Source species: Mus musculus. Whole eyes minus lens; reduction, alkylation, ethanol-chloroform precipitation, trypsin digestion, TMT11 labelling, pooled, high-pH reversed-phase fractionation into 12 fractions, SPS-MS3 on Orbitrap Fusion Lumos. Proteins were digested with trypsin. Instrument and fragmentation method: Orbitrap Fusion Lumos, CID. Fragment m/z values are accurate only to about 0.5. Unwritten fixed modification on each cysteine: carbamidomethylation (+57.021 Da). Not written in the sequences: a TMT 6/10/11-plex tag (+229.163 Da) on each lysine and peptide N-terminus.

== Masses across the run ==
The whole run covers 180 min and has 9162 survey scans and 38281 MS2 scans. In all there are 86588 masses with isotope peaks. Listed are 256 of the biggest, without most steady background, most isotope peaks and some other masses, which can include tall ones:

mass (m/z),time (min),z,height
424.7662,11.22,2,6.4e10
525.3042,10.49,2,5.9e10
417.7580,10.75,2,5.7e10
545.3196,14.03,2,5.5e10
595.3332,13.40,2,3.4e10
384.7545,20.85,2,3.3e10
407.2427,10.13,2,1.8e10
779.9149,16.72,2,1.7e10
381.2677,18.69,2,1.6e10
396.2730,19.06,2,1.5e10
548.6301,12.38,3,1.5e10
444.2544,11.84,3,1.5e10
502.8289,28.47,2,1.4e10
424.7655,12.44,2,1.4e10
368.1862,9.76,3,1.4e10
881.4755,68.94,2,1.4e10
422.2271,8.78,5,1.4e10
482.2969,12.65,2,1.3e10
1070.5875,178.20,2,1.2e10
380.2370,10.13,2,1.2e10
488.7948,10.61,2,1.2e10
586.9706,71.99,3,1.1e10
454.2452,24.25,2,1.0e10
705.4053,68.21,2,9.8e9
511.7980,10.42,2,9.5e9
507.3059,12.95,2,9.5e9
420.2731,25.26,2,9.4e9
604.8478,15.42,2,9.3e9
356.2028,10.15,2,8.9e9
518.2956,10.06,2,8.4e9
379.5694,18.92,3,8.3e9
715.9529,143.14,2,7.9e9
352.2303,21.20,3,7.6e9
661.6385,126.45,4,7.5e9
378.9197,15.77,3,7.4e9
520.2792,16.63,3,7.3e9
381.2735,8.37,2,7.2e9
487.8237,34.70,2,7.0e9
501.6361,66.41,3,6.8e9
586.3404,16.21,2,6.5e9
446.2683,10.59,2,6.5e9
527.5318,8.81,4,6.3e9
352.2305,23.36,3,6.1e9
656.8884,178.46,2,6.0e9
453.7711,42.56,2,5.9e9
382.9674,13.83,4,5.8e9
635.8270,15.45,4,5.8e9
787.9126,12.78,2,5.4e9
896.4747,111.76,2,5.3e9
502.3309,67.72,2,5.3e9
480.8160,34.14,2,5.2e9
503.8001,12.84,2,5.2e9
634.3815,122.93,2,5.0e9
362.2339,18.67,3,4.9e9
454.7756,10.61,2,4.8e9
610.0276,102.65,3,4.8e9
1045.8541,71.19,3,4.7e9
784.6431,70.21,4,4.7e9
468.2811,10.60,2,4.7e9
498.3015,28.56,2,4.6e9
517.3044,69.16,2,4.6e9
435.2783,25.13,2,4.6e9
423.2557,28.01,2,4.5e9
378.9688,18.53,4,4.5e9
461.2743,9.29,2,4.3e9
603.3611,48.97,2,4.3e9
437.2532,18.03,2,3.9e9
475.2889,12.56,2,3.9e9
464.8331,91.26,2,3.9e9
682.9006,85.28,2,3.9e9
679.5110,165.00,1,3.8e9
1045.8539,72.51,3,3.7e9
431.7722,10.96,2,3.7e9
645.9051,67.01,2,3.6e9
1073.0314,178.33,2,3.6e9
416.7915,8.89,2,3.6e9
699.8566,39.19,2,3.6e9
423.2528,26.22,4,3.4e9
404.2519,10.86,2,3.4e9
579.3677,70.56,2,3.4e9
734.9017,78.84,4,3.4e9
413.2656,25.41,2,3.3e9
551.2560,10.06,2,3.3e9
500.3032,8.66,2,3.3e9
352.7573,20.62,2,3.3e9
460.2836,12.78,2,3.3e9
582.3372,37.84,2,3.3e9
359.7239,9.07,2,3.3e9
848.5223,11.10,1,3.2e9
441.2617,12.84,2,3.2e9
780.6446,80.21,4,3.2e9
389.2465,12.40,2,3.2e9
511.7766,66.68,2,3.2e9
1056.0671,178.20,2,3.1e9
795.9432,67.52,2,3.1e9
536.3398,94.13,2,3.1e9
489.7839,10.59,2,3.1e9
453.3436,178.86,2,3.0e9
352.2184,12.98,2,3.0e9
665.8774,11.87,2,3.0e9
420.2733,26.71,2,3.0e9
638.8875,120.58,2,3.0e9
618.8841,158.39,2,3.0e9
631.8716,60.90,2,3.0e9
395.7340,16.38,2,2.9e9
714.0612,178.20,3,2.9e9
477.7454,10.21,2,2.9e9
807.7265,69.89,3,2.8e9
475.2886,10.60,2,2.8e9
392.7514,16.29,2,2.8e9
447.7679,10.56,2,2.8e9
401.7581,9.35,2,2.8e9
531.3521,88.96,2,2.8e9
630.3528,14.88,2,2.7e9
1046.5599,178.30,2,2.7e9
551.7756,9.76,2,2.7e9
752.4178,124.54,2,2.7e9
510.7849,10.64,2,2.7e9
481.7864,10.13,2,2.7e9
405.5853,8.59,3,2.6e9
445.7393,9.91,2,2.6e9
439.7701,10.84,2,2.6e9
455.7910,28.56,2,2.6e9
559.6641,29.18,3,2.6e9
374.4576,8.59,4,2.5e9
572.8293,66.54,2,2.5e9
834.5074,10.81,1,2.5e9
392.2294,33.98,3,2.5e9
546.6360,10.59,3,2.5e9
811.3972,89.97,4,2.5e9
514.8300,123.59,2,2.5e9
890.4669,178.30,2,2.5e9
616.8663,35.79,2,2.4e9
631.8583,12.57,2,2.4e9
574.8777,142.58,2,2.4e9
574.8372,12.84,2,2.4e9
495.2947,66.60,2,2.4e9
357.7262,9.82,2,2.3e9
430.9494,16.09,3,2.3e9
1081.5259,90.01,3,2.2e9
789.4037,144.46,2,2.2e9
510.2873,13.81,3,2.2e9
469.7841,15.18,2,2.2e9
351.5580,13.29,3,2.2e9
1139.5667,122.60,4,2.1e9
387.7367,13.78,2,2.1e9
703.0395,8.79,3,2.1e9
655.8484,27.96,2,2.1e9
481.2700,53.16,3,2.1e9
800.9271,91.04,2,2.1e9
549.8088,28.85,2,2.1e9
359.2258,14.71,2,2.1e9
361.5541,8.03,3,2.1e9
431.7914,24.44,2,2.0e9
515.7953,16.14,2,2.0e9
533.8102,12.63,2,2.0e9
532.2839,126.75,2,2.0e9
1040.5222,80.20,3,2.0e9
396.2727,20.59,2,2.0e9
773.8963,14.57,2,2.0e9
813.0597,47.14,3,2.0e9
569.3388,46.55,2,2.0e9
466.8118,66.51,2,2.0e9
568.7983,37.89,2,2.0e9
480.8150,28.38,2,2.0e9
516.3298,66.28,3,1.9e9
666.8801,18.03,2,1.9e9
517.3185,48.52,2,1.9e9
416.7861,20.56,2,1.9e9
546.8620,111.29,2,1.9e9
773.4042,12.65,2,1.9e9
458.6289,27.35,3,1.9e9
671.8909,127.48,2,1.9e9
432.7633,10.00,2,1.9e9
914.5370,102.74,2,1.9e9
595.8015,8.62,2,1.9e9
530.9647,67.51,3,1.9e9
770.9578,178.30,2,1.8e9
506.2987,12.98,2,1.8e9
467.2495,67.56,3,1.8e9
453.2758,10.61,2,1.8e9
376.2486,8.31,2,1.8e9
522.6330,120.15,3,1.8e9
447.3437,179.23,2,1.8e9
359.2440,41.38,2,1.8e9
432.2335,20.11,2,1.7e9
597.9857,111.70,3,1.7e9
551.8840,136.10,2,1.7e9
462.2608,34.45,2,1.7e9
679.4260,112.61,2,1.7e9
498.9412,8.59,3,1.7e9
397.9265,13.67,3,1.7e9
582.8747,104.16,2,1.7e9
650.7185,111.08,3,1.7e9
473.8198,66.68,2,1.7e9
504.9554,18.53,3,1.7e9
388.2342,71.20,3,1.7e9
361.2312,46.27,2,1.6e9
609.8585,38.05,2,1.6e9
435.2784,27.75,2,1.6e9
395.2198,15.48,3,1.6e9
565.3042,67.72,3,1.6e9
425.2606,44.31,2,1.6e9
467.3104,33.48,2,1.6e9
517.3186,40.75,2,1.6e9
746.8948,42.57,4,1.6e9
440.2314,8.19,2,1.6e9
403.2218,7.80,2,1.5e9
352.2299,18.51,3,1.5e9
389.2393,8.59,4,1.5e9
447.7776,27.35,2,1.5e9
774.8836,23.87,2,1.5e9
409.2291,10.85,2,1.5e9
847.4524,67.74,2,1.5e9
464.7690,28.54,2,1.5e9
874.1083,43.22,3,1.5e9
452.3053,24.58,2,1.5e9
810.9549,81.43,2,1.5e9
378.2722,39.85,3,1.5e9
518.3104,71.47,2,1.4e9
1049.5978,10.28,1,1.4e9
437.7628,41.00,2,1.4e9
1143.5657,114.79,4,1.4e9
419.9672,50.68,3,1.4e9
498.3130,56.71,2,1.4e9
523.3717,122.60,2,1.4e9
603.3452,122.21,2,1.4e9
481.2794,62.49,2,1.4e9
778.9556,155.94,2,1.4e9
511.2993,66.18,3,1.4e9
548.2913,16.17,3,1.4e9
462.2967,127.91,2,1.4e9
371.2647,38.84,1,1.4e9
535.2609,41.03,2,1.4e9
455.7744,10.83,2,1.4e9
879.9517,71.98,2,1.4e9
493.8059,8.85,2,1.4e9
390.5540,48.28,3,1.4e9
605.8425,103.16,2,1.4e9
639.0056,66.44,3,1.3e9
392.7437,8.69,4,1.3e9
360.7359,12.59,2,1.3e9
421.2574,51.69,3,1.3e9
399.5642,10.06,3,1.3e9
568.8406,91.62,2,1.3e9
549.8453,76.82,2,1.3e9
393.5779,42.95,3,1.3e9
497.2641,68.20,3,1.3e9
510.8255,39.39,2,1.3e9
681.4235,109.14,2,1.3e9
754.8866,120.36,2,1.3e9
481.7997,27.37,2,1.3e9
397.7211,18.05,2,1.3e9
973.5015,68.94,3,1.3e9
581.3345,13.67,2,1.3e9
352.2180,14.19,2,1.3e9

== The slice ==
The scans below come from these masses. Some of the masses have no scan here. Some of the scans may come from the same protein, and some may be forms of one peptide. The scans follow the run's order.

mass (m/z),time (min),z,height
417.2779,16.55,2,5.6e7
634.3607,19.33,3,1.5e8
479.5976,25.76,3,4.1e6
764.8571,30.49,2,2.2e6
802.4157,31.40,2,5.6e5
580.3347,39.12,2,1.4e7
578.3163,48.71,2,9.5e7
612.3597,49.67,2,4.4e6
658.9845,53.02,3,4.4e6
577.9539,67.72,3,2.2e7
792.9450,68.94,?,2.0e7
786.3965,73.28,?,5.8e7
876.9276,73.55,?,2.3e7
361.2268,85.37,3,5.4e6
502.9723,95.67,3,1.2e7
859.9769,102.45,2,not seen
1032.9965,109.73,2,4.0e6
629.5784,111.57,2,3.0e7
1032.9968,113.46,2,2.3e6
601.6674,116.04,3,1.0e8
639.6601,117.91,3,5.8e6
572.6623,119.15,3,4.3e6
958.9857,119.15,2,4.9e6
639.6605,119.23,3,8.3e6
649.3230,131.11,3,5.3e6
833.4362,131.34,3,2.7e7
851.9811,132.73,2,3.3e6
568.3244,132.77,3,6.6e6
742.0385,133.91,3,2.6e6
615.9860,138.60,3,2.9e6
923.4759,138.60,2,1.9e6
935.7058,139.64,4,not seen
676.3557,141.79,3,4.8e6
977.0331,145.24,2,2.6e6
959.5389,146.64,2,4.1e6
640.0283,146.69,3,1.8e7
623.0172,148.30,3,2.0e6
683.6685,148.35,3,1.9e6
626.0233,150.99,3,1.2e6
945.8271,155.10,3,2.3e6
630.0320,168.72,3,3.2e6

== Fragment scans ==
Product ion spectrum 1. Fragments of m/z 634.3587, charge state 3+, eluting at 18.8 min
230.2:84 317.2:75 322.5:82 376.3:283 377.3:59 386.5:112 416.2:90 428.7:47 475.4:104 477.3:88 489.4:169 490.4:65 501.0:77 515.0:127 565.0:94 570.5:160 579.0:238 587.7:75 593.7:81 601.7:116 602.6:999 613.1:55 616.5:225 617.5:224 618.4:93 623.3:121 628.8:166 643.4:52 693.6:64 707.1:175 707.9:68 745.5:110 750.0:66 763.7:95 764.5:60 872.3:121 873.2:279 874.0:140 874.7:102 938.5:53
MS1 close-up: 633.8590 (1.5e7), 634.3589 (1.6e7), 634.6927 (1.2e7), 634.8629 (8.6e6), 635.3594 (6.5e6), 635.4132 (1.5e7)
Call: RQEEQQQQQLK (0.99)
From: Leiomodin-3 (Lmod3, E9QA62)
Annotated peaks: 322.5 -> b3 2+, 376.3 -> y1, 377.3 -> y1 iso1, 489.4 -> y2, 490.4 -> y2 iso1, 515.0 -> b6 2+, 579.0 -> b7 2+, 617.5 -> y3, 618.4 -> y3 iso1, 628.8 -> precursor-H2O 3+, 643.4 -> b3, 707.1 -> b9 2+, 745.5 -> y4, 763.7 -> b10 2+

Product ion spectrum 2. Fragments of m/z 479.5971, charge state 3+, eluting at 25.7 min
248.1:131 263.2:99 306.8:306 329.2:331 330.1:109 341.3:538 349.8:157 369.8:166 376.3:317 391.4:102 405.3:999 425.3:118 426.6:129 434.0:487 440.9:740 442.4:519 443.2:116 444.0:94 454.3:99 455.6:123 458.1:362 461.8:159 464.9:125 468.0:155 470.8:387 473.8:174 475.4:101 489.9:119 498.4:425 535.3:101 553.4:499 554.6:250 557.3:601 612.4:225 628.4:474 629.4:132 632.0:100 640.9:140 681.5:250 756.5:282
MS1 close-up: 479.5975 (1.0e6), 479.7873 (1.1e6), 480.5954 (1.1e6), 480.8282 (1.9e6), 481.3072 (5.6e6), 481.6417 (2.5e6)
Call: HSVQQADLPGR (0.99)
From: Synaptotagmin-like protein 1 (Sytl1, Q99N80)
Annotated peaks: 329.2 -> y3, 341.3 -> b4 2+, 369.8 -> y7-H2O 2+, 405.3 -> b5 2+, 425.3 -> y4-NH3, 440.9 -> b6 2+, 442.4 -> y4, 454.3 -> b2, 473.8 -> precursor-H2O 3+, 498.4 -> b7 2+, 553.4 -> b3, 557.3 -> y5, 628.4 -> y6, 629.4 -> y6 iso1, 632.0 -> b10 2+, 681.5 -> b4, 756.5 -> y7

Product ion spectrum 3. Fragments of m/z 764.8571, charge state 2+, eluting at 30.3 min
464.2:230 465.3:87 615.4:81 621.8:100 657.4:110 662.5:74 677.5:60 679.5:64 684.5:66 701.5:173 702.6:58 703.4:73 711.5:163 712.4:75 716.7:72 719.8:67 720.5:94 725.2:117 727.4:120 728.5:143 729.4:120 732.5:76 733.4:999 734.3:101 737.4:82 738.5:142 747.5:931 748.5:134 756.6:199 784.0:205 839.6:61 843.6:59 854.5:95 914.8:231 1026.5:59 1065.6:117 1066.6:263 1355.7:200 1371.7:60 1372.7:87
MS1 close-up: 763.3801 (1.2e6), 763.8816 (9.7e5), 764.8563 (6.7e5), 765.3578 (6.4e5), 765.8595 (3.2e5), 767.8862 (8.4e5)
Call: TSFNSSPDSSDR (0.60)
From: Connector enhancer of kinase suppressor of Ras 1 (Cnksr1, A2A9K7), if the peptide is right
Annotated peaks: 464.2 -> y4, 465.3 -> y4 iso1, 662.5 -> b4-NH3, 679.5 -> b4, 738.5 -> a5, 1065.6 -> b8

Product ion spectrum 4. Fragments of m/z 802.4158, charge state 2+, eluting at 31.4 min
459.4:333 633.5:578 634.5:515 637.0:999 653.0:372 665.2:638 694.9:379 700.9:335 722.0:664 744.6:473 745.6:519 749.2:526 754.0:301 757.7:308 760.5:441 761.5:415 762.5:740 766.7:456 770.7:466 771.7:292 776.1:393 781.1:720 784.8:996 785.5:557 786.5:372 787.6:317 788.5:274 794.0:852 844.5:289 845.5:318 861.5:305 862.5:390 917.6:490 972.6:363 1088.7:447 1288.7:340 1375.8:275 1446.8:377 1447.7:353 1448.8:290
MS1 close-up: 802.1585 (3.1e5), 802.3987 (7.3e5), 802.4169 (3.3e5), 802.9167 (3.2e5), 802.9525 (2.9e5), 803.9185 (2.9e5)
Call: SSLGGETPAQSANR (0.60)
From: Dickkopf-related protein 2 (Dkk2, Q9QYZ8), if the peptide is right
Annotated peaks: 760.5 -> b6, 844.5 -> y8, 861.5 -> b7

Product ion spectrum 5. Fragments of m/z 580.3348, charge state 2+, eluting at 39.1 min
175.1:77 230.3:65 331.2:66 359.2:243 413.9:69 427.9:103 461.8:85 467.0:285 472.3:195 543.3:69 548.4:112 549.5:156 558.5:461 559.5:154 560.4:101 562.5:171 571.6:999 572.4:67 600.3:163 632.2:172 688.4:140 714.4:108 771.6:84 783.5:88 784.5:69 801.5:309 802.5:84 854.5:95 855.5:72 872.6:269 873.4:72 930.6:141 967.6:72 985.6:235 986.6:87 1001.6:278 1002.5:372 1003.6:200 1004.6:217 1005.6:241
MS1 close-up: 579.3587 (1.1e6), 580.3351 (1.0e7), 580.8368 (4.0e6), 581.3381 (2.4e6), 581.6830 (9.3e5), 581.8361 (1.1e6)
Call: EIQNGTLR (0.99)
From: Isoform 2 of Kinectin (Ktn1, Q61595-2) (or a close relative)
Annotated peaks: 175.1 -> y1, 331.2 -> a1, 359.2 -> b1, 472.3 -> b2, 543.3 -> y5-NH3, 560.4 -> y5, 571.6 -> precursor-H2O 2+, 600.3 -> b3, 688.4 -> y6, 714.4 -> b4, 771.6 -> b5, 783.5 -> y7-H2O, 801.5 -> y7, 802.5 -> y7 iso1, 854.5 -> b6-H2O, 872.6 -> b6, 873.4 -> b6 iso1, 967.6 -> b7-H2O, 985.6 -> b7, 986.6 -> b7 iso1

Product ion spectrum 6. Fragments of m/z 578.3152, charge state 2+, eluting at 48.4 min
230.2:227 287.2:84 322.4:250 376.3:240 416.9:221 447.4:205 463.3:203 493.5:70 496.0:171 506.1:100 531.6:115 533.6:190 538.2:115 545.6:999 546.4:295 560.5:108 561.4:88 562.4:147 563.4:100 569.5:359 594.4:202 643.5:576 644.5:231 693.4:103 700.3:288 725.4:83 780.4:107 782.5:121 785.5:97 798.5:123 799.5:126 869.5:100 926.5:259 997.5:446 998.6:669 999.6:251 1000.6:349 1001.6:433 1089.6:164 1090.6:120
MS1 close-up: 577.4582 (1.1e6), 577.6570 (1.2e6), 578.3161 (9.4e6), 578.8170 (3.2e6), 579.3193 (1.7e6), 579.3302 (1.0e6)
Call: GSGMMSK (0.90)
From: Calretinin (Calb2, Q08331)
Annotated peaks: 287.2 -> b1, 376.3 -> y1, 463.3 -> y2, 562.4 -> b4, 569.5 -> precursor-H2O 2+, 594.4 -> y3, 693.4 -> b5, 725.4 -> y4, 780.4 -> b6, 782.5 -> y5, 869.5 -> y6

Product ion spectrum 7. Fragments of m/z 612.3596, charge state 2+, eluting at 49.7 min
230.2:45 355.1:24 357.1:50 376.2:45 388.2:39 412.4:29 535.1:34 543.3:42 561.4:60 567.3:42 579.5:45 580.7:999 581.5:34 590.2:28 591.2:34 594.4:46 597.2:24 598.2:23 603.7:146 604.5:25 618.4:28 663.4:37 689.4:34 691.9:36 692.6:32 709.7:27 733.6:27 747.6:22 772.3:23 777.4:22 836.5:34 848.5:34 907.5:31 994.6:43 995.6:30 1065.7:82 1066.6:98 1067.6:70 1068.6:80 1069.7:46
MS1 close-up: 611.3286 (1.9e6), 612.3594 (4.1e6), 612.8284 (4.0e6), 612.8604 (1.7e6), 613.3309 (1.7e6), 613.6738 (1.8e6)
Call: SAFQNAK (0.90)
From: Heparanase (Hpse, Q6YGZ1)
Annotated peaks: 376.2 -> y1, 388.2 -> b2, 543.3 -> y3-H2O, 561.4 -> y3, 603.7 -> precursor-H2O 2+, 663.4 -> b4, 689.4 -> y4, 777.4 -> b5, 836.5 -> y5, 848.5 -> b6, 907.5 -> y6

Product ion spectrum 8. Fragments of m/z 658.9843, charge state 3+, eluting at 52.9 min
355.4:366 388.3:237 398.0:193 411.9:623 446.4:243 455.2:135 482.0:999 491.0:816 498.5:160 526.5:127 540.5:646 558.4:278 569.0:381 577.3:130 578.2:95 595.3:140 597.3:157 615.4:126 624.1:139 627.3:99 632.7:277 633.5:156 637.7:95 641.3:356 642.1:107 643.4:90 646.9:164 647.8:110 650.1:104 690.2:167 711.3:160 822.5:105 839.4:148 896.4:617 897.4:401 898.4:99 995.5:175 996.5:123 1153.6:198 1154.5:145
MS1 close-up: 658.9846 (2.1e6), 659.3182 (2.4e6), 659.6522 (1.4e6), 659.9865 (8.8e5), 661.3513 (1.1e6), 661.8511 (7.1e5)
Call: HNNNISAVGQNDFCR (0.99)
From: Decorin (Dcn, P28654)
Annotated peaks: 355.4 -> b4 2+, 411.9 -> b5 2+, 455.2 -> b6 2+, 482.0 -> b7-H2O 2+, 491.0 -> b7 2+, 498.5 -> y8 2+, 540.5 -> b8 2+, 569.0 -> b9 2+, 577.3 -> y10 2+ or b3-H2O, 595.3 -> b3, 597.3 -> y4, 624.1 -> b10-H2O 2+, 690.2 -> b11 2+, 711.3 -> y5, 822.5 -> b5, 839.4 -> y6, 896.4 -> y7, 897.4 -> y7 iso1, 995.5 -> y8, 996.5 -> y8 iso1, 1153.6 -> y10, 1154.5 -> y10 iso1

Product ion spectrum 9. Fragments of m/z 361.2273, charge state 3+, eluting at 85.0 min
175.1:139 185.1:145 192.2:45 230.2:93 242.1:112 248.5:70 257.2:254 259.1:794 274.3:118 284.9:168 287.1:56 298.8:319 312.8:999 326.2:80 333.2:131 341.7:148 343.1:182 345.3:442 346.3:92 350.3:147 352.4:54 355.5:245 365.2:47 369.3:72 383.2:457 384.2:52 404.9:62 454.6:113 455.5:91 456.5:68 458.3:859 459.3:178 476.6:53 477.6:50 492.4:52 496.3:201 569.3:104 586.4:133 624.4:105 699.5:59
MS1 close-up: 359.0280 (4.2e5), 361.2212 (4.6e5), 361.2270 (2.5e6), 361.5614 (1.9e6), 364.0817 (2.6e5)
Call: AVLHSAVR (0.98)
From: Pseudouridylate synthase PUS7L (Pus7l, Q8CE46)
Annotated peaks: 175.1 -> y1, 257.2 -> y2-NH3 or b3 2+, 274.3 -> y2, 326.2 -> b4 2+, 341.7 -> y6 2+, 345.3 -> y3, 355.5 -> precursor-H2O 3+, 369.3 -> b5 2+, 404.9 -> b6 2+, 454.6 -> b7 2+, 569.3 -> y5

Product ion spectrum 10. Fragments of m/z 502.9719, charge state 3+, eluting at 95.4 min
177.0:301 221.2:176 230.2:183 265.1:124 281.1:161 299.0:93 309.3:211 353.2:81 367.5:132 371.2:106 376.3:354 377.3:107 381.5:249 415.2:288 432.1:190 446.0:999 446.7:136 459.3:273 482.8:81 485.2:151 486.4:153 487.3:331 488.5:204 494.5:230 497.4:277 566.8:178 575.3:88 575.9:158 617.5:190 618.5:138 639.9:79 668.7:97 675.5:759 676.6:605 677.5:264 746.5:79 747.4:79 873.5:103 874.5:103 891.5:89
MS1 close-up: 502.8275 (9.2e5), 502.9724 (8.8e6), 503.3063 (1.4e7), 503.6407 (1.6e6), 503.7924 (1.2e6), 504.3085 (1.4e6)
Call: RVFEEIQK (0.95)
From: Nardilysin (Nrdc, Q8BHG1)
Annotated peaks: 309.3 -> y3 2+, 376.3 -> y1, 377.3 -> y1 iso1, 381.5 -> b4 2+, 446.0 -> b5 2+, 485.2 -> b2, 486.4 -> y2-H2O, 487.3 -> y2-NH3, 566.8 -> b7 2+, 617.5 -> y3, 746.5 -> y4

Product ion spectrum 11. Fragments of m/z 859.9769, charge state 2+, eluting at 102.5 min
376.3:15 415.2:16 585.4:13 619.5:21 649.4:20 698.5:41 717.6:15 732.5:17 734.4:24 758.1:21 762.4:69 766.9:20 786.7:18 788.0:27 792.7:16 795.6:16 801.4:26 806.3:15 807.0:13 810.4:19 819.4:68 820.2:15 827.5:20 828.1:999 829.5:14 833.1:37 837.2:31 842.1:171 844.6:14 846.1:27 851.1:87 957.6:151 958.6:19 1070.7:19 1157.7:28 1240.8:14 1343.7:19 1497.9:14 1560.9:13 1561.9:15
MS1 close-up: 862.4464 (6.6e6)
Call: NAM(+15.99)SLPQLNEK (0.99)
From: Cdc42 effector protein 4 (Cdc42ep4, Q9JM96)
Annotated peaks: 376.3 -> y1, 619.5 -> y3, 649.4 -> b4, 732.5 -> y4, 734.4 -> a5, 762.4 -> b5, 851.1 -> precursor-H2O 2+, 957.6 -> y6, 958.6 -> y6 iso1, 1157.7 -> y8, 1343.7 -> b10

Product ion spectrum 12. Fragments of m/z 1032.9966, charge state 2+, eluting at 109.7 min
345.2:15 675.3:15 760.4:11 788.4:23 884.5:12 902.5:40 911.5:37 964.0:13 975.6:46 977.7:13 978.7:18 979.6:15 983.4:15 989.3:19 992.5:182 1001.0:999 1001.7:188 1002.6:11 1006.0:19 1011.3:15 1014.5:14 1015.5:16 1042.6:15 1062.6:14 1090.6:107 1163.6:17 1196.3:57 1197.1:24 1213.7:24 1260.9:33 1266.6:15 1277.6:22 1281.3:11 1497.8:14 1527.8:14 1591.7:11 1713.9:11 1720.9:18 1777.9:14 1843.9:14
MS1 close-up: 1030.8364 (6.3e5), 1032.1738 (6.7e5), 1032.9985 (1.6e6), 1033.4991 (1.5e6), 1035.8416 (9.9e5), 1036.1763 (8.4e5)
Call: DENSINGMPNM(+15.99)TVELR (0.90)
From: Glycogen debranching enzyme (Agl, F8VPN4)
Annotated peaks: 345.2 -> b1, 788.4 -> b5, 884.5 -> b6-H2O, 902.5 -> b6, 975.6 -> y8, 1090.6 -> b8, 1277.6 -> y11

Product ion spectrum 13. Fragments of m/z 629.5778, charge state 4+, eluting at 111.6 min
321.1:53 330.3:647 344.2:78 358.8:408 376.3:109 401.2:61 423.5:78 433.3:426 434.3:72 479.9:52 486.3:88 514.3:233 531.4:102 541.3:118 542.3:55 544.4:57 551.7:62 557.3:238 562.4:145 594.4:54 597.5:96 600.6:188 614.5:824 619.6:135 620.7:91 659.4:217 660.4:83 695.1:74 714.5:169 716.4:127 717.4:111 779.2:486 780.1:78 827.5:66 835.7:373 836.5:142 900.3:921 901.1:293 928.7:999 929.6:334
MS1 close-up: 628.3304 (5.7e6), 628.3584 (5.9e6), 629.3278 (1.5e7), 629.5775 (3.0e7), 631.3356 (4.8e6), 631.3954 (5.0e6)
Call: GPNVDM(+15.99)SRPDIEIEGPEGK isolated at M+1 (0.50); GP(+15.99)NVDMSRPDIEIEGPEGK isolated at M+1 (0.45)
Too few site-determining ions to place the modification firmly.
From: AHNAK nucleoprotein (Ahnak, E9Q616)
Annotated peaks (best match): 330.3 -> y4 2+, 358.8 -> y5 2+, 376.3 -> y1, 423.5 -> y6 2+, 433.3 -> y2, 434.3 -> y2 iso1, 479.9 -> y7 2+, 562.4 -> y3, 597.5 -> b4, 600.6 -> b9 2+, 659.4 -> y4, 660.4 -> y4 iso1, 714.5 -> b11 2+, 716.4 -> y5, 779.2 -> b12 2+, 827.5 -> y6-H2O, 835.7 -> b13 2+, 900.3 -> b14 2+, 928.7 -> b15 2+

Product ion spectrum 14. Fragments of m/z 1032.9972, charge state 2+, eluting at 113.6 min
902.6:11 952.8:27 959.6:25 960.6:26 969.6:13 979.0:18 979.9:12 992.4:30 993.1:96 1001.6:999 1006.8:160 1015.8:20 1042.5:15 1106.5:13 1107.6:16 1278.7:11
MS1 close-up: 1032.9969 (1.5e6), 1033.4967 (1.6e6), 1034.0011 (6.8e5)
Call: DENSINGM(+15.99)PNMTVELR (0.40); DENSINGMPNM(+15.99)TVELR (0.15)
Too few site-determining ions to place the modification firmly.
From: Glycogen debranching enzyme (Agl, F8VPN4), if the peptide is right
Annotated peaks (best match): nothing assigned

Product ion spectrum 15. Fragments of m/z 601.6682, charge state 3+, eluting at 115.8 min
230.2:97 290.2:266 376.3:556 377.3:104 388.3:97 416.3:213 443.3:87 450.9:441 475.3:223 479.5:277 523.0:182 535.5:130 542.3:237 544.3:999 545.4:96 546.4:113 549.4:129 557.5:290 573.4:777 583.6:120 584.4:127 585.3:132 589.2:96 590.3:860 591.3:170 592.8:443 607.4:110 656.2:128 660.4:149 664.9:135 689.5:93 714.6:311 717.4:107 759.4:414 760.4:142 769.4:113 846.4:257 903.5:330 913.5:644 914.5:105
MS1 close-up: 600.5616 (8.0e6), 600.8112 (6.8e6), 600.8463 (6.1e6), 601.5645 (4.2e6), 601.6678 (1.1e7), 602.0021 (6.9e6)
Call: SDIDVSGPNVDVK (0.99)
From: AHNAK nucleoprotein (Ahnak, E9Q616)
Annotated peaks: 376.3 -> y1, 377.3 -> y1 iso1, 443.3 -> b7-H2O 2+, 450.9 -> y6 2+, 475.3 -> y2, 479.5 -> y7 2+, 523.0 -> y8 2+, 573.4 -> y3-NH3, 590.3 -> y3, 591.3 -> y3 iso1, 607.4 -> b10 2+, 660.4 -> b4, 664.9 -> b11 2+, 689.5 -> y4, 714.6 -> b12 2+, 759.4 -> b5, 760.4 -> b5 iso1, 846.4 -> b6, 903.5 -> b7

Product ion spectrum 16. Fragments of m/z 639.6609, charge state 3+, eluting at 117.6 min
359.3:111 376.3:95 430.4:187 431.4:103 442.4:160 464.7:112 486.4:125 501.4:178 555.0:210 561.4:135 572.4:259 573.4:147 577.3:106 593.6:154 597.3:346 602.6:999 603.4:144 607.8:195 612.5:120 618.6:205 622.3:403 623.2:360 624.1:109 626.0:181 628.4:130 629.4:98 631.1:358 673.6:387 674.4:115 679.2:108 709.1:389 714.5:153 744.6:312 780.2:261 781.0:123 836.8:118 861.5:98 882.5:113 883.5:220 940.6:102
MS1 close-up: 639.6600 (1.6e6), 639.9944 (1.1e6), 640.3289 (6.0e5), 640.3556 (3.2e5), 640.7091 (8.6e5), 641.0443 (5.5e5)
Call: QGPTDEAQM(+15.99)AAAAALAR (0.90)
From: UBX domain-containing protein 6 (Ubxn6, Q99PL6)
Annotated peaks: 359.3 -> y3, 430.4 -> y4, 501.4 -> y5, 572.4 -> y6, 602.6 -> b9 2+, 673.6 -> b11 2+, 709.1 -> b12 2+, 714.5 -> y8, 744.6 -> b13 2+, 780.2 -> b14 2+, 836.8 -> b15 2+, 861.5 -> y9

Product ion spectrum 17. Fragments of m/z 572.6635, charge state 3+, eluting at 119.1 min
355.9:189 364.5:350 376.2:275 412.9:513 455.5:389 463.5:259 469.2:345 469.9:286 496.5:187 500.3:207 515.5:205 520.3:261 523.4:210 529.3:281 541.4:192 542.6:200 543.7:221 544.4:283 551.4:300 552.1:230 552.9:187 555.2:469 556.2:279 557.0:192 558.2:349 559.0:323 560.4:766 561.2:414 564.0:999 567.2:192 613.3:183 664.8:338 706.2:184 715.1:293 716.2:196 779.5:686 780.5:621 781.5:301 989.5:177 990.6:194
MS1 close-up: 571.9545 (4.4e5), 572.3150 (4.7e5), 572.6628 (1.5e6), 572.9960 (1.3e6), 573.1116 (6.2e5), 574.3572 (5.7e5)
Call: RNLNPIFNETLR (0.60)
From: Synaptotagmin-like protein 1 (Sytl1, Q99N80), if the peptide is right
Annotated peaks: 364.5 -> b4 2+, 412.9 -> b5 2+, 469.2 -> b6 2+, 500.3 -> b2 or y4-H2O, 613.3 -> b3, 664.8 -> b9 2+, 715.1 -> b10 2+, 779.5 -> y6, 989.5 -> y8

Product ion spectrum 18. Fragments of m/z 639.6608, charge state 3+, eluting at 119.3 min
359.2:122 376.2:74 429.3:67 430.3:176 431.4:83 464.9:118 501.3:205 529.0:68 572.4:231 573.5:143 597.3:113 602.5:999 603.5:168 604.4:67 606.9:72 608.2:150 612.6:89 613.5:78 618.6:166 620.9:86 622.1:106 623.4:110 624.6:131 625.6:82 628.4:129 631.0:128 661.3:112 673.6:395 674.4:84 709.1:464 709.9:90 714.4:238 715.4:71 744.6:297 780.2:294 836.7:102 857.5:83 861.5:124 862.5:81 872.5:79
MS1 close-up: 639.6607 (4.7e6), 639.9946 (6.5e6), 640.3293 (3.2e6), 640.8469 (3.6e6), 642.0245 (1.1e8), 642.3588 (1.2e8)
The same precursor as scan 16, but 2 min later. The peaks in common include that scan's b13 2+, b15 2+, y3, y4, y5, y6, y8 and y9.
Call: QGPTDEAQM(+15.99)AAAAALAR (0.99)
From: UBX domain-containing protein 6 (Ubxn6, Q99PL6)
Annotated peaks: 359.2 -> y3, 429.3 -> b6 2+, 430.3 -> y4, 501.3 -> y5, 529.0 -> b8 2+, 572.4 -> y6, 602.5 -> b9 2+, 673.6 -> b11 2+, 709.1 -> b12 2+, 714.4 -> y8, 715.4 -> y8 iso1, 744.6 -> b13 2+, 780.2 -> b14 2+ or y16 2+, 836.7 -> b15 2+, 857.5 -> b6, 861.5 -> y9, 862.5 -> y9 iso1

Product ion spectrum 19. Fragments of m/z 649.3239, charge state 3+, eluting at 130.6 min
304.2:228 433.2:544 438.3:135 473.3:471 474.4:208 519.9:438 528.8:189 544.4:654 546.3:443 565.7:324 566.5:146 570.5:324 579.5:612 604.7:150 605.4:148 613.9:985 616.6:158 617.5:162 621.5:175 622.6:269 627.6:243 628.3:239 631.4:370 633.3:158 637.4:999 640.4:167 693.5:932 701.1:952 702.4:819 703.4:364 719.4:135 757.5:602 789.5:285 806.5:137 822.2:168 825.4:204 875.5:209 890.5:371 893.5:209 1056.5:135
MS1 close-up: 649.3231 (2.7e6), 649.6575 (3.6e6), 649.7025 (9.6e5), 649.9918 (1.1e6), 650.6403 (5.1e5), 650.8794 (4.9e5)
Call: DSSSLSSYTSGVLEER (0.99)
From: Cdc42 effector protein 4 (Cdc42ep4, Q9JM96)
Annotated peaks: 304.2 -> y2, 433.2 -> y3, 519.9 -> b8-H2O 2+, 528.8 -> b8 2+, 546.3 -> y4, 570.5 -> b9-H2O 2+ or y10 2+, 579.5 -> b9 2+, 605.4 -> y11-H2O 2+, 613.9 -> b10-H2O 2+, 628.3 -> y5-NH3, 701.1 -> b12 2+, 702.4 -> y6, 703.4 -> y6 iso1, 719.4 -> b5, 757.5 -> b13 2+, 789.5 -> y7, 806.5 -> b6, 822.2 -> b14 2+, 875.5 -> b7-H2O, 890.5 -> y8, 893.5 -> b7, 1056.5 -> b8

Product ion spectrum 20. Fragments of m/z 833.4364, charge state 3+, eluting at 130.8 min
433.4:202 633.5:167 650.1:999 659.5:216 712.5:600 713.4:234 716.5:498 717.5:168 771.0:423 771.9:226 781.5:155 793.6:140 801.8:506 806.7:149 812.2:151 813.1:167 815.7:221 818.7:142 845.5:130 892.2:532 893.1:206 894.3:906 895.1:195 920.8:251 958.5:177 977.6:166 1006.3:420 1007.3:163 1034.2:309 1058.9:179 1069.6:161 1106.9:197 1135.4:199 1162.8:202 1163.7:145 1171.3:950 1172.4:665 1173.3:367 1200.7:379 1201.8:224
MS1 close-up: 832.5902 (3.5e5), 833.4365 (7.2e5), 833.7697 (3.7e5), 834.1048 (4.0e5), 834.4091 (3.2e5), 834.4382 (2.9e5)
Call: GPNVDMSRPDIEIEGPEGK (0.90)
From: AHNAK nucleoprotein (Ahnak, E9Q616)
Annotated peaks: 433.4 -> y2, 650.1 -> b10 2+, 659.5 -> y4, 712.5 -> b5, 713.4 -> b5 iso1, 716.5 -> y5, 717.5 -> y5 iso1, 771.0 -> b12 2+, 845.5 -> y6, 892.2 -> b14 2+, 894.3 -> y14 2+, 920.8 -> b15 2+, 958.5 -> y7, 1069.6 -> b8-NH3 or y8-H2O, 1106.9 -> y18 2+, 1200.7 -> y9, 1201.8 -> y9 iso1

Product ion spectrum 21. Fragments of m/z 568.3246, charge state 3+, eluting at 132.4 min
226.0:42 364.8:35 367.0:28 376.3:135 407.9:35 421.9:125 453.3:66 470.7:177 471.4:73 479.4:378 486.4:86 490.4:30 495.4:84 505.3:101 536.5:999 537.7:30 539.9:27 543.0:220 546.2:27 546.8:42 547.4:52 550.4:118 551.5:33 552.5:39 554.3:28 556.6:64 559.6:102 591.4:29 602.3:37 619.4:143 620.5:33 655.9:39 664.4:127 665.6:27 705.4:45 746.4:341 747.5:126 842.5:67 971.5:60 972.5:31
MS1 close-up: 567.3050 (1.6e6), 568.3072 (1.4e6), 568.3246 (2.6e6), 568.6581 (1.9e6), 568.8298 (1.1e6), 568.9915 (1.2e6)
Against scan 11, the neutral mass is about 15.99 Da lighter. The peaks in common include that scan's y1 and y3. Moved by the same mass: scan 11's b5 to 746.4.
Call: NAMSLPQLNEK (0.99)
From: Cdc42 effector protein 4 (Cdc42ep4, Q9JM96)
Annotated peaks: 364.8 -> b5-H2O 2+, 376.3 -> y1, 421.9 -> y5-H2O 2+, 470.7 -> y6-NH3 2+ or y6-H2O 2+, 479.4 -> y6 2+, 486.4 -> b7 2+, 505.3 -> y2, 543.0 -> b8 2+, 546.2 -> b3, 602.3 -> y3-NH3, 619.4 -> y3, 620.5 -> y3 iso1, 664.4 -> b10 2+, 746.4 -> b5, 747.5 -> b5 iso1, 842.5 -> y5-H2O, 971.5 -> b7, 972.5 -> b7 iso1

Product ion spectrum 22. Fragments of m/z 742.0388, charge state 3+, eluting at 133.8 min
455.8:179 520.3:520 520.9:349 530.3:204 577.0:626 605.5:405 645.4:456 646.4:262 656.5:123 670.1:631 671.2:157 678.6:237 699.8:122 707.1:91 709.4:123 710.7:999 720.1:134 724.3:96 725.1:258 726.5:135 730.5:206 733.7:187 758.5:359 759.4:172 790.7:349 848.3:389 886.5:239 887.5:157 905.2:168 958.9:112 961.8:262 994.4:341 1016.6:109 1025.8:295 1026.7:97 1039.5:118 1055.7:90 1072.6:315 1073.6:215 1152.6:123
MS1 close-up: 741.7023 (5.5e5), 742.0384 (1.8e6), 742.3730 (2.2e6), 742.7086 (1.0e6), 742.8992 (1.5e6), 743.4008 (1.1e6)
Call: none found

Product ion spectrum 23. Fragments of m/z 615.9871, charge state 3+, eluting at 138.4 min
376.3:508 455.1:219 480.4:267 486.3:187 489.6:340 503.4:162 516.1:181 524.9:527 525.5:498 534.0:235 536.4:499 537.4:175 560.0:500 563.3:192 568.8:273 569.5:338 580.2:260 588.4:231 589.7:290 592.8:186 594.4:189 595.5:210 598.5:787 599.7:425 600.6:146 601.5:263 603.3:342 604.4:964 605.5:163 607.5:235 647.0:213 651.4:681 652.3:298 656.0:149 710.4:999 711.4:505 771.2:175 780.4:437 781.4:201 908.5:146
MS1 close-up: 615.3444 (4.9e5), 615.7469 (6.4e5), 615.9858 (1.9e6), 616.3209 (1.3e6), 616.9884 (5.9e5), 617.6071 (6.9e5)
Call: GYLFPTSAEDCK (0.99)
From: 7-dehydrocholesterol reductase (Dhcr7, O88455)
Annotated peaks: 376.3 -> y1, 455.1 -> b6 2+, 524.9 -> b8-H2O 2+, 534.0 -> b8 2+, 536.4 -> y2, 537.4 -> y2 iso1, 563.3 -> b3, 568.8 -> y8 2+, 598.5 -> b9 2+, 647.0 -> b10-H2O 2+, 651.4 -> y3, 652.3 -> y3 iso1, 656.0 -> b10 2+, 710.4 -> b4, 711.4 -> b4 iso1, 780.4 -> y4, 781.4 -> y4 iso1, 908.5 -> b6

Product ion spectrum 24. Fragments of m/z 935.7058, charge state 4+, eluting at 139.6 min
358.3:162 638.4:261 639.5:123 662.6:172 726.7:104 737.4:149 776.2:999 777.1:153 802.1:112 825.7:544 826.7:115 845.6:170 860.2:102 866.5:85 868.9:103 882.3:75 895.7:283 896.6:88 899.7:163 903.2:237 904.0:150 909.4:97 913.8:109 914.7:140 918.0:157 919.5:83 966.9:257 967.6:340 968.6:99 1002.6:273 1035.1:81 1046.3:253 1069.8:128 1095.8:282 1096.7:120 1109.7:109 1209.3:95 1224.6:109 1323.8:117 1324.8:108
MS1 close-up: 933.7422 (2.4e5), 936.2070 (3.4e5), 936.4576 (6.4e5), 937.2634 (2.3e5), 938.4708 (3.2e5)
Call: QPPSAQTGLDVQVVSAAGDSGTM(+15.99)SQDTEVDM(+15.99)K (0.99)
From: Isoform 2 of Amino acid transporter heavy chain SLC3A2 (Slc3a2, P10852-2)
Annotated peaks: 358.3 -> b1, 638.4 -> y3, 662.6 -> b11 2+, 726.7 -> b12 2+, 737.4 -> y4, 776.2 -> b13 2+, 802.1 -> y12 2+, 825.7 -> b14 2+, 845.6 -> y13 2+, 866.5 -> y5, 895.7 -> b16-H2O 2+, 903.2 -> y14 2+, 966.9 -> y16 2+, 967.6 -> y6, 1002.6 -> y17 2+, 1046.3 -> y18 2+, 1069.8 -> b20 2+, 1095.8 -> y19 2+, 1109.7 -> b9, 1209.3 -> y21 2+, 1224.6 -> b10, 1323.8 -> b11, 1324.8 -> b11 iso1

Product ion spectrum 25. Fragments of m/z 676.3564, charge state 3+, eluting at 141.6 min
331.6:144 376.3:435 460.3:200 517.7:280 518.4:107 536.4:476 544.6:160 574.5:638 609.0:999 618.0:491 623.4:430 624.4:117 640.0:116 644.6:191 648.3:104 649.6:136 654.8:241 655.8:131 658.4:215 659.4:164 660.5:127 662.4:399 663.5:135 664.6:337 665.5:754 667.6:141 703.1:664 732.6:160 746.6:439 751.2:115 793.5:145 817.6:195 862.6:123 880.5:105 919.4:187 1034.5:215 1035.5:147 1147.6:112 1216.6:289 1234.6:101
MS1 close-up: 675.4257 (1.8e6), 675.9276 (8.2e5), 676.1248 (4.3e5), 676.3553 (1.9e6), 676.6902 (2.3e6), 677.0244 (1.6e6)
Call: ISM(+15.99)QDVDLSLGSCK (0.99)
From: AHNAK nucleoprotein (Ahnak, E9Q616)
Annotated peaks: 376.3 -> y1, 460.3 -> b6 2+, 517.7 -> b7 2+, 536.4 -> y2, 574.5 -> b8 2+, 609.0 -> b9-H2O 2+, 618.0 -> b9 2+, 623.4 -> y3, 624.4 -> y3 iso1, 665.5 -> b10-H2O 2+, 703.1 -> b11 2+, 746.6 -> b12 2+, 793.5 -> y5, 817.6 -> b13-H2O 2+, 862.6 -> y6-H2O, 880.5 -> y6, 919.4 -> b6, 1034.5 -> b7, 1035.5 -> b7 iso1, 1147.6 -> b8, 1216.6 -> b9-H2O, 1234.6 -> b9

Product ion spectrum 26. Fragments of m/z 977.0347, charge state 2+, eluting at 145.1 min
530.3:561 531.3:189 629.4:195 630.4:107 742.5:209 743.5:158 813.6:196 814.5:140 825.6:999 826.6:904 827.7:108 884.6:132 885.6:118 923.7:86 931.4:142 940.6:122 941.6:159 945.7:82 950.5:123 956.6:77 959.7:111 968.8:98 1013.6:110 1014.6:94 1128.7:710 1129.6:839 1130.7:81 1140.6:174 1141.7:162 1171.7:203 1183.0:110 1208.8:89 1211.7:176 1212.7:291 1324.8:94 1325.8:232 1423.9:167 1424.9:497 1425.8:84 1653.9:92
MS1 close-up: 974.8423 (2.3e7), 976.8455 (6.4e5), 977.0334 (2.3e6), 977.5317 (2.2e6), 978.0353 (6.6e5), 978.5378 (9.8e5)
Call: ANDVIAAEDGPQVLVGR (0.99)
From: Membrane-associated phosphatidylinositol transfer protein 3 (Pitpnm3, Q3UHE1)
Annotated peaks: 530.3 -> b3, 531.3 -> b3 iso1, 629.4 -> b4, 742.5 -> b5, 813.6 -> b6, 825.6 -> y8, 884.6 -> b7, 940.6 -> y9, 1013.6 -> b8, 1128.7 -> b9, 1140.6 -> y11, 1211.7 -> y12, 1324.8 -> y13, 1423.9 -> y14

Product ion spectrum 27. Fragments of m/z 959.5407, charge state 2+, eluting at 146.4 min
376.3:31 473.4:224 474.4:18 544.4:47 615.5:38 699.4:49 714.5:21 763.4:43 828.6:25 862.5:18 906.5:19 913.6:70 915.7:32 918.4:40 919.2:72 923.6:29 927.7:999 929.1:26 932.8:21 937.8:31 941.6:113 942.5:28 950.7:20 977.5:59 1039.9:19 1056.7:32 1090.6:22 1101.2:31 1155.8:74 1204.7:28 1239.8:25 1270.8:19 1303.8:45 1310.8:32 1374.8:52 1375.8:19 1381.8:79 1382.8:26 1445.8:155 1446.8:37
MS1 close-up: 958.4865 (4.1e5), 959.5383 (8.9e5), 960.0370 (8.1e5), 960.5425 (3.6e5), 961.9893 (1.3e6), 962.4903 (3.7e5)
Call: ISM(+15.99)ADVDLNVAAPK (0.99)
From: AHNAK nucleoprotein (Ahnak, E9Q616)
Annotated peaks: 376.3 -> y1, 473.4 -> y2, 474.4 -> y2 iso1, 544.4 -> y3, 615.5 -> y4, 714.5 -> y5, 763.4 -> b5, 828.6 -> y6, 862.5 -> b6, 923.6 -> y7-H2O, 941.6 -> y7, 942.5 -> y7 iso1, 977.5 -> b7, 1056.7 -> y8, 1090.6 -> b8, 1155.8 -> y9, 1204.7 -> b9, 1270.8 -> y10, 1303.8 -> b10, 1374.8 -> b11, 1375.8 -> b11 iso1, 1445.8 -> b12, 1446.8 -> b12 iso1

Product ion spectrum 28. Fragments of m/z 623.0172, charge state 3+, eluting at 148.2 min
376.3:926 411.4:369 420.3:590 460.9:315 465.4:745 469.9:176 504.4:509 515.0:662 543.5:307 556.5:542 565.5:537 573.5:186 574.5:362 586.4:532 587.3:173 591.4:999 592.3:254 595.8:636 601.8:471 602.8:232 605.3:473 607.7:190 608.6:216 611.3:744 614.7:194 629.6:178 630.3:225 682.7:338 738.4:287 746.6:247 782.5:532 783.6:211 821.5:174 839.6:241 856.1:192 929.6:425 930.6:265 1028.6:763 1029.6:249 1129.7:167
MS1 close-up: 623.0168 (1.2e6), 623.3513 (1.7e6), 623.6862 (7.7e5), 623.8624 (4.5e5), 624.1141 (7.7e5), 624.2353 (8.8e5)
Call: DQIPVFVTM(+15.99)SQK (0.99)
From: Transmembrane glycoprotein NMB (Gpnmb, Q99P91)
Annotated peaks: 376.3 -> y1, 420.3 -> y5 2+, 465.4 -> b6 2+, 469.9 -> y6 2+, 504.4 -> y2, 515.0 -> b7 2+, 543.5 -> y7 2+, 556.5 -> b8-H2O 2+, 565.5 -> b8 2+, 573.5 -> y3-H2O, 586.4 -> b3, 587.3 -> b3 iso1, 591.4 -> y3, 592.3 -> y3 iso1, 682.7 -> b10 2+, 738.4 -> y4, 746.6 -> b11 2+, 782.5 -> b5, 783.6 -> b5 iso1, 821.5 -> y5-H2O, 839.6 -> y5, 929.6 -> b6, 930.6 -> b6 iso1, 1028.6 -> b7, 1029.6 -> b7 iso1, 1129.7 -> b8

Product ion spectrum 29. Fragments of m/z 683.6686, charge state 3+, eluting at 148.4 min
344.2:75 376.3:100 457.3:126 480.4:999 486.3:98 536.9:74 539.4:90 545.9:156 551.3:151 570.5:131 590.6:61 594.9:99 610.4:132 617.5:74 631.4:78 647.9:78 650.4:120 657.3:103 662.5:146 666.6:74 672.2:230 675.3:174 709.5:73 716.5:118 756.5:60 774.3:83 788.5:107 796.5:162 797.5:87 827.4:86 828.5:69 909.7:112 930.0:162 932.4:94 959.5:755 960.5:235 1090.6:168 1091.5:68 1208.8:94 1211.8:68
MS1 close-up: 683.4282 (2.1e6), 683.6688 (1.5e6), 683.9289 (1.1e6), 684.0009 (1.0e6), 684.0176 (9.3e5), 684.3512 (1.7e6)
Call: DENSINGMPNMTVELR (0.90)
From: Glycogen debranching enzyme (Agl, F8VPN4)
Annotated peaks: 480.4 -> y8 2+, 545.9 -> y9 2+ or b8 2+, 617.5 -> y5, 631.4 -> y11 2+, 657.3 -> b4-H2O, 675.3 -> b4, 788.5 -> b5 or y14 2+, 959.5 -> y8 or b7, 1090.6 -> y9 or b8

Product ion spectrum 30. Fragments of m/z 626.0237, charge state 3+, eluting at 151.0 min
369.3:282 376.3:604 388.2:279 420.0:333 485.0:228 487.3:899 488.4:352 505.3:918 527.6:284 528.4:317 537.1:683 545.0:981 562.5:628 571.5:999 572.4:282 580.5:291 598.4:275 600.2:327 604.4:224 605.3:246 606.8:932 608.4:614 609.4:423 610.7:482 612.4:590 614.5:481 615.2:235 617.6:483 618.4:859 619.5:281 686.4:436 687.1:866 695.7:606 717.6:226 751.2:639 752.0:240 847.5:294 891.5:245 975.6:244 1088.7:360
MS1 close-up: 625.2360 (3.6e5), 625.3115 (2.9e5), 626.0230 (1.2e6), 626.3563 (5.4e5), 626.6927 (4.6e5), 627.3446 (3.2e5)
Call: AADIHTFSSVLEK (0.99)
From: Membrane-associated phosphatidylinositol transfer protein 3 (Pitpnm3, Q3UHE1)
Annotated peaks: 369.3 -> b5 2+, 376.3 -> y1, 420.0 -> b6 2+, 487.3 -> b3, 488.4 -> b3 iso1, 505.3 -> y2, 537.1 -> b8 2+, 580.5 -> b9 2+, 618.4 -> y3, 619.5 -> y3 iso1, 686.4 -> b11 2+, 695.7 -> y10 2+, 717.6 -> y4, 751.2 -> b12 2+, 891.5 -> y6

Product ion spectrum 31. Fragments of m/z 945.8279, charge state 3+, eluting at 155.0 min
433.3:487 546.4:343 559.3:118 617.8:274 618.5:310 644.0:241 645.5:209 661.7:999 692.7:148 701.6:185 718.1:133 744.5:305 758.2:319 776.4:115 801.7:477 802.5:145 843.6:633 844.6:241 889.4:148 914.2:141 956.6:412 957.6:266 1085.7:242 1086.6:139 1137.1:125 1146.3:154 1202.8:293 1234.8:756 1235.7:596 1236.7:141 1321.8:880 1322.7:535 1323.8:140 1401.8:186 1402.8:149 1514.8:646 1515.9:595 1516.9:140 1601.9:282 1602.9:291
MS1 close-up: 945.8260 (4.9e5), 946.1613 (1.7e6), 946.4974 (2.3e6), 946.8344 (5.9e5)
Call: AAGDTVVIENSDISPEM(+15.99)SEVIGK (0.99)
From: Isoform 2 of Kinectin (Ktn1, Q61595-2)
Annotated peaks: 433.3 -> y2, 546.4 -> y3, 617.8 -> y9 2+, 644.0 -> b11 2+, 645.5 -> y4, 661.7 -> y10 2+, 701.6 -> b12 2+, 718.1 -> y11 2+, 744.5 -> b6, 758.2 -> b13 2+, 801.7 -> b14 2+, 843.6 -> b7, 956.6 -> b8, 957.6 -> b8 iso1, 1085.7 -> b9, 1086.6 -> b9 iso1, 1234.8 -> y9, 1235.7 -> y9 iso1, 1321.8 -> y10, 1322.7 -> y10 iso1, 1401.8 -> b12, 1402.8 -> b12 iso1, 1514.8 -> b13, 1515.9 -> b13 iso1, 1601.9 -> b14, 1602.9 -> b14 iso1

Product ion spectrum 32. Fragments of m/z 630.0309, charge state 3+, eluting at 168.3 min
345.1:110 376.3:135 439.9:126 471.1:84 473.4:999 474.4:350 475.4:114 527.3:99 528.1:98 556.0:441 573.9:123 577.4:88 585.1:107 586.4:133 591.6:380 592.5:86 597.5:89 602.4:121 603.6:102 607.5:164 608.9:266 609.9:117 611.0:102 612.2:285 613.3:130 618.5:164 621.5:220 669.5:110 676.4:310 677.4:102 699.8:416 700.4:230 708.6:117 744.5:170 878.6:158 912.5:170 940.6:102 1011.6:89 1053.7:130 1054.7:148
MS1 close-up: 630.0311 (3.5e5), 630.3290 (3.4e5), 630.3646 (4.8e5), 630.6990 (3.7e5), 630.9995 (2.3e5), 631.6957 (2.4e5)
Call: LCQIPVLGASM(+15.99)PK (0.90)
From: Latent-transforming growth factor beta-binding protein 1 (Ltbp1, Q8CG19)
Annotated peaks: 376.3 -> y1, 471.1 -> b6 2+, 473.4 -> y2, 474.4 -> y2 iso1, 527.3 -> b7 2+, 556.0 -> b8 2+, 591.6 -> b9 2+, 602.4 -> y3-H2O, 699.8 -> b11-H2O 2+, 708.6 -> b11 2+, 744.5 -> b4, 940.6 -> b6, 1053.7 -> b7

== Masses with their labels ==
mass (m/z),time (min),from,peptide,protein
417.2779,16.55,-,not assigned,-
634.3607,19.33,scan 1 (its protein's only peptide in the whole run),RQEEQQQQQLK,Lmod3 (rests on one peptide)
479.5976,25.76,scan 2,HSVQQADLPGR,Sytl1
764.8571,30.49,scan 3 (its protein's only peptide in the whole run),TSFNSSPDSSDR (uncertain),"Cnksr1, if the peptide is right (rests on one peptide)"
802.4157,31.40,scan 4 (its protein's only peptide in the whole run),SSLGGETPAQSANR (uncertain),"Dkk2, if the peptide is right (rests on one peptide)"
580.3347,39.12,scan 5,EIQNGTLR,Ktn1 (or a close relative)
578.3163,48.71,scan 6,GSGMMSK,Calb2
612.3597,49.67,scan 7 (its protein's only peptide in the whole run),SAFQNAK,Hpse (rests on one peptide)
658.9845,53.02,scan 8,HNNNISAVGQNDFCR,Dcn
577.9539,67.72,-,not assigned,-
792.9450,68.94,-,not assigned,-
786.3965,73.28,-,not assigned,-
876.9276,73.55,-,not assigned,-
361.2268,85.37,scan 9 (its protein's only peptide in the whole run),AVLHSAVR,Pus7l (rests on one peptide)
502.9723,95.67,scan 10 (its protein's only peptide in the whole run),RVFEEIQK,Nrdc (rests on one peptide)
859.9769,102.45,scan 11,NAM(+15.99)SLPQLNEK,Cdc42ep4
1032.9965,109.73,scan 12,DENSINGMPNM(+15.99)TVELR,Agl
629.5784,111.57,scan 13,GPNVDM(+15.99)SRPDIEIEGPEGK isolated at M+1 (site uncertain),Ahnak
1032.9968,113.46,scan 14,DENSINGM(+15.99)PNMTVELR (only a guess),"Agl, if the peptide is right"
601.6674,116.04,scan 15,SDIDVSGPNVDVK,Ahnak
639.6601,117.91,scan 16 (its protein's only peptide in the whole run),QGPTDEAQM(+15.99)AAAAALAR,Ubxn6 (rests on one peptide)
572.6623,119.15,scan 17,RNLNPIFNETLR (uncertain),"Sytl1, if the peptide is right"
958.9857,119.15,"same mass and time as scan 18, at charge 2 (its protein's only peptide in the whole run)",QGPTDEAQM(+15.99)AAAAALAR,Ubxn6 (rests on one peptide)
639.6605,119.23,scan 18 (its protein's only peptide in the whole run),QGPTDEAQM(+15.99)AAAAALAR,Ubxn6 (rests on one peptide)
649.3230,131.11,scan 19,DSSSLSSYTSGVLEER,Cdc42ep4
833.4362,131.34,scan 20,GPNVDMSRPDIEIEGPEGK,Ahnak
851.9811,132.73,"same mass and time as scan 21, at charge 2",NAMSLPQLNEK,Cdc42ep4
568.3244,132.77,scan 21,NAMSLPQLNEK,Cdc42ep4
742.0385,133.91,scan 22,not assigned,-
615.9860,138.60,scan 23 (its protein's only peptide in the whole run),GYLFPTSAEDCK,Dhcr7 (rests on one peptide)
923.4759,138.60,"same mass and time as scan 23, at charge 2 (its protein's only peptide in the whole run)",GYLFPTSAEDCK,Dhcr7 (rests on one peptide)
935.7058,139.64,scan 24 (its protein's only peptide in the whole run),QPPSAQTGLDVQVVSAAGDSGTM(+15.99)SQDTEVDM(+15.99)K,Slc3a2 (rests on one peptide)
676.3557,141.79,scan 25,ISM(+15.99)QDVDLSLGSCK,Ahnak
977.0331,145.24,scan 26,ANDVIAAEDGPQVLVGR,Pitpnm3
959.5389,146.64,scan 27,ISM(+15.99)ADVDLNVAAPK,Ahnak
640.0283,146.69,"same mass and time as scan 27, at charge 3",ISM(+15.99)ADVDLNVAAPK,Ahnak
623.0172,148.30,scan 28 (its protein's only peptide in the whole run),DQIPVFVTM(+15.99)SQK,Gpnmb (rests on one peptide)
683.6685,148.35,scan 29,DENSINGMPNMTVELR,Agl
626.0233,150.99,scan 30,AADIHTFSSVLEK,Pitpnm3
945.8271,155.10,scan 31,AAGDTVVIENSDISPEM(+15.99)SEVIGK,Ktn1
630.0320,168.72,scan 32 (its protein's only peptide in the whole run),LCQIPVLGASM(+15.99)PK,Ltbp1 (rests on one peptide)

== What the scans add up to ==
- Scans 5 and 31: 2 peptides of Isoform 2 of Kinectin (Ktn1, Q61595-2). These scans cover residues 66-73 and 1173-1195 of its 1200 residues. 1 of the peptides could also come from a close relative.
- Scans 11, 19 and 21: 2 peptides of Cdc42 effector protein 4 (Cdc42ep4, Q9JM96). These scans cover residues 113-123 and 299-314 of its 349 residues.
- Scans 13, 15, 20, 25 and 27: 4 peptides of AHNAK nucleoprotein (Ahnak, E9Q616). These scans cover residues 506-519, 575-588, 903-915 and 2401-2419 of its 5656 residues.
- Scans 26 and 30: 2 peptides of Membrane-associated phosphatidylinositol transfer protein 3 (Pitpnm3, Q3UHE1). These scans cover residues 151-163 and 638-654 of its 974 residues.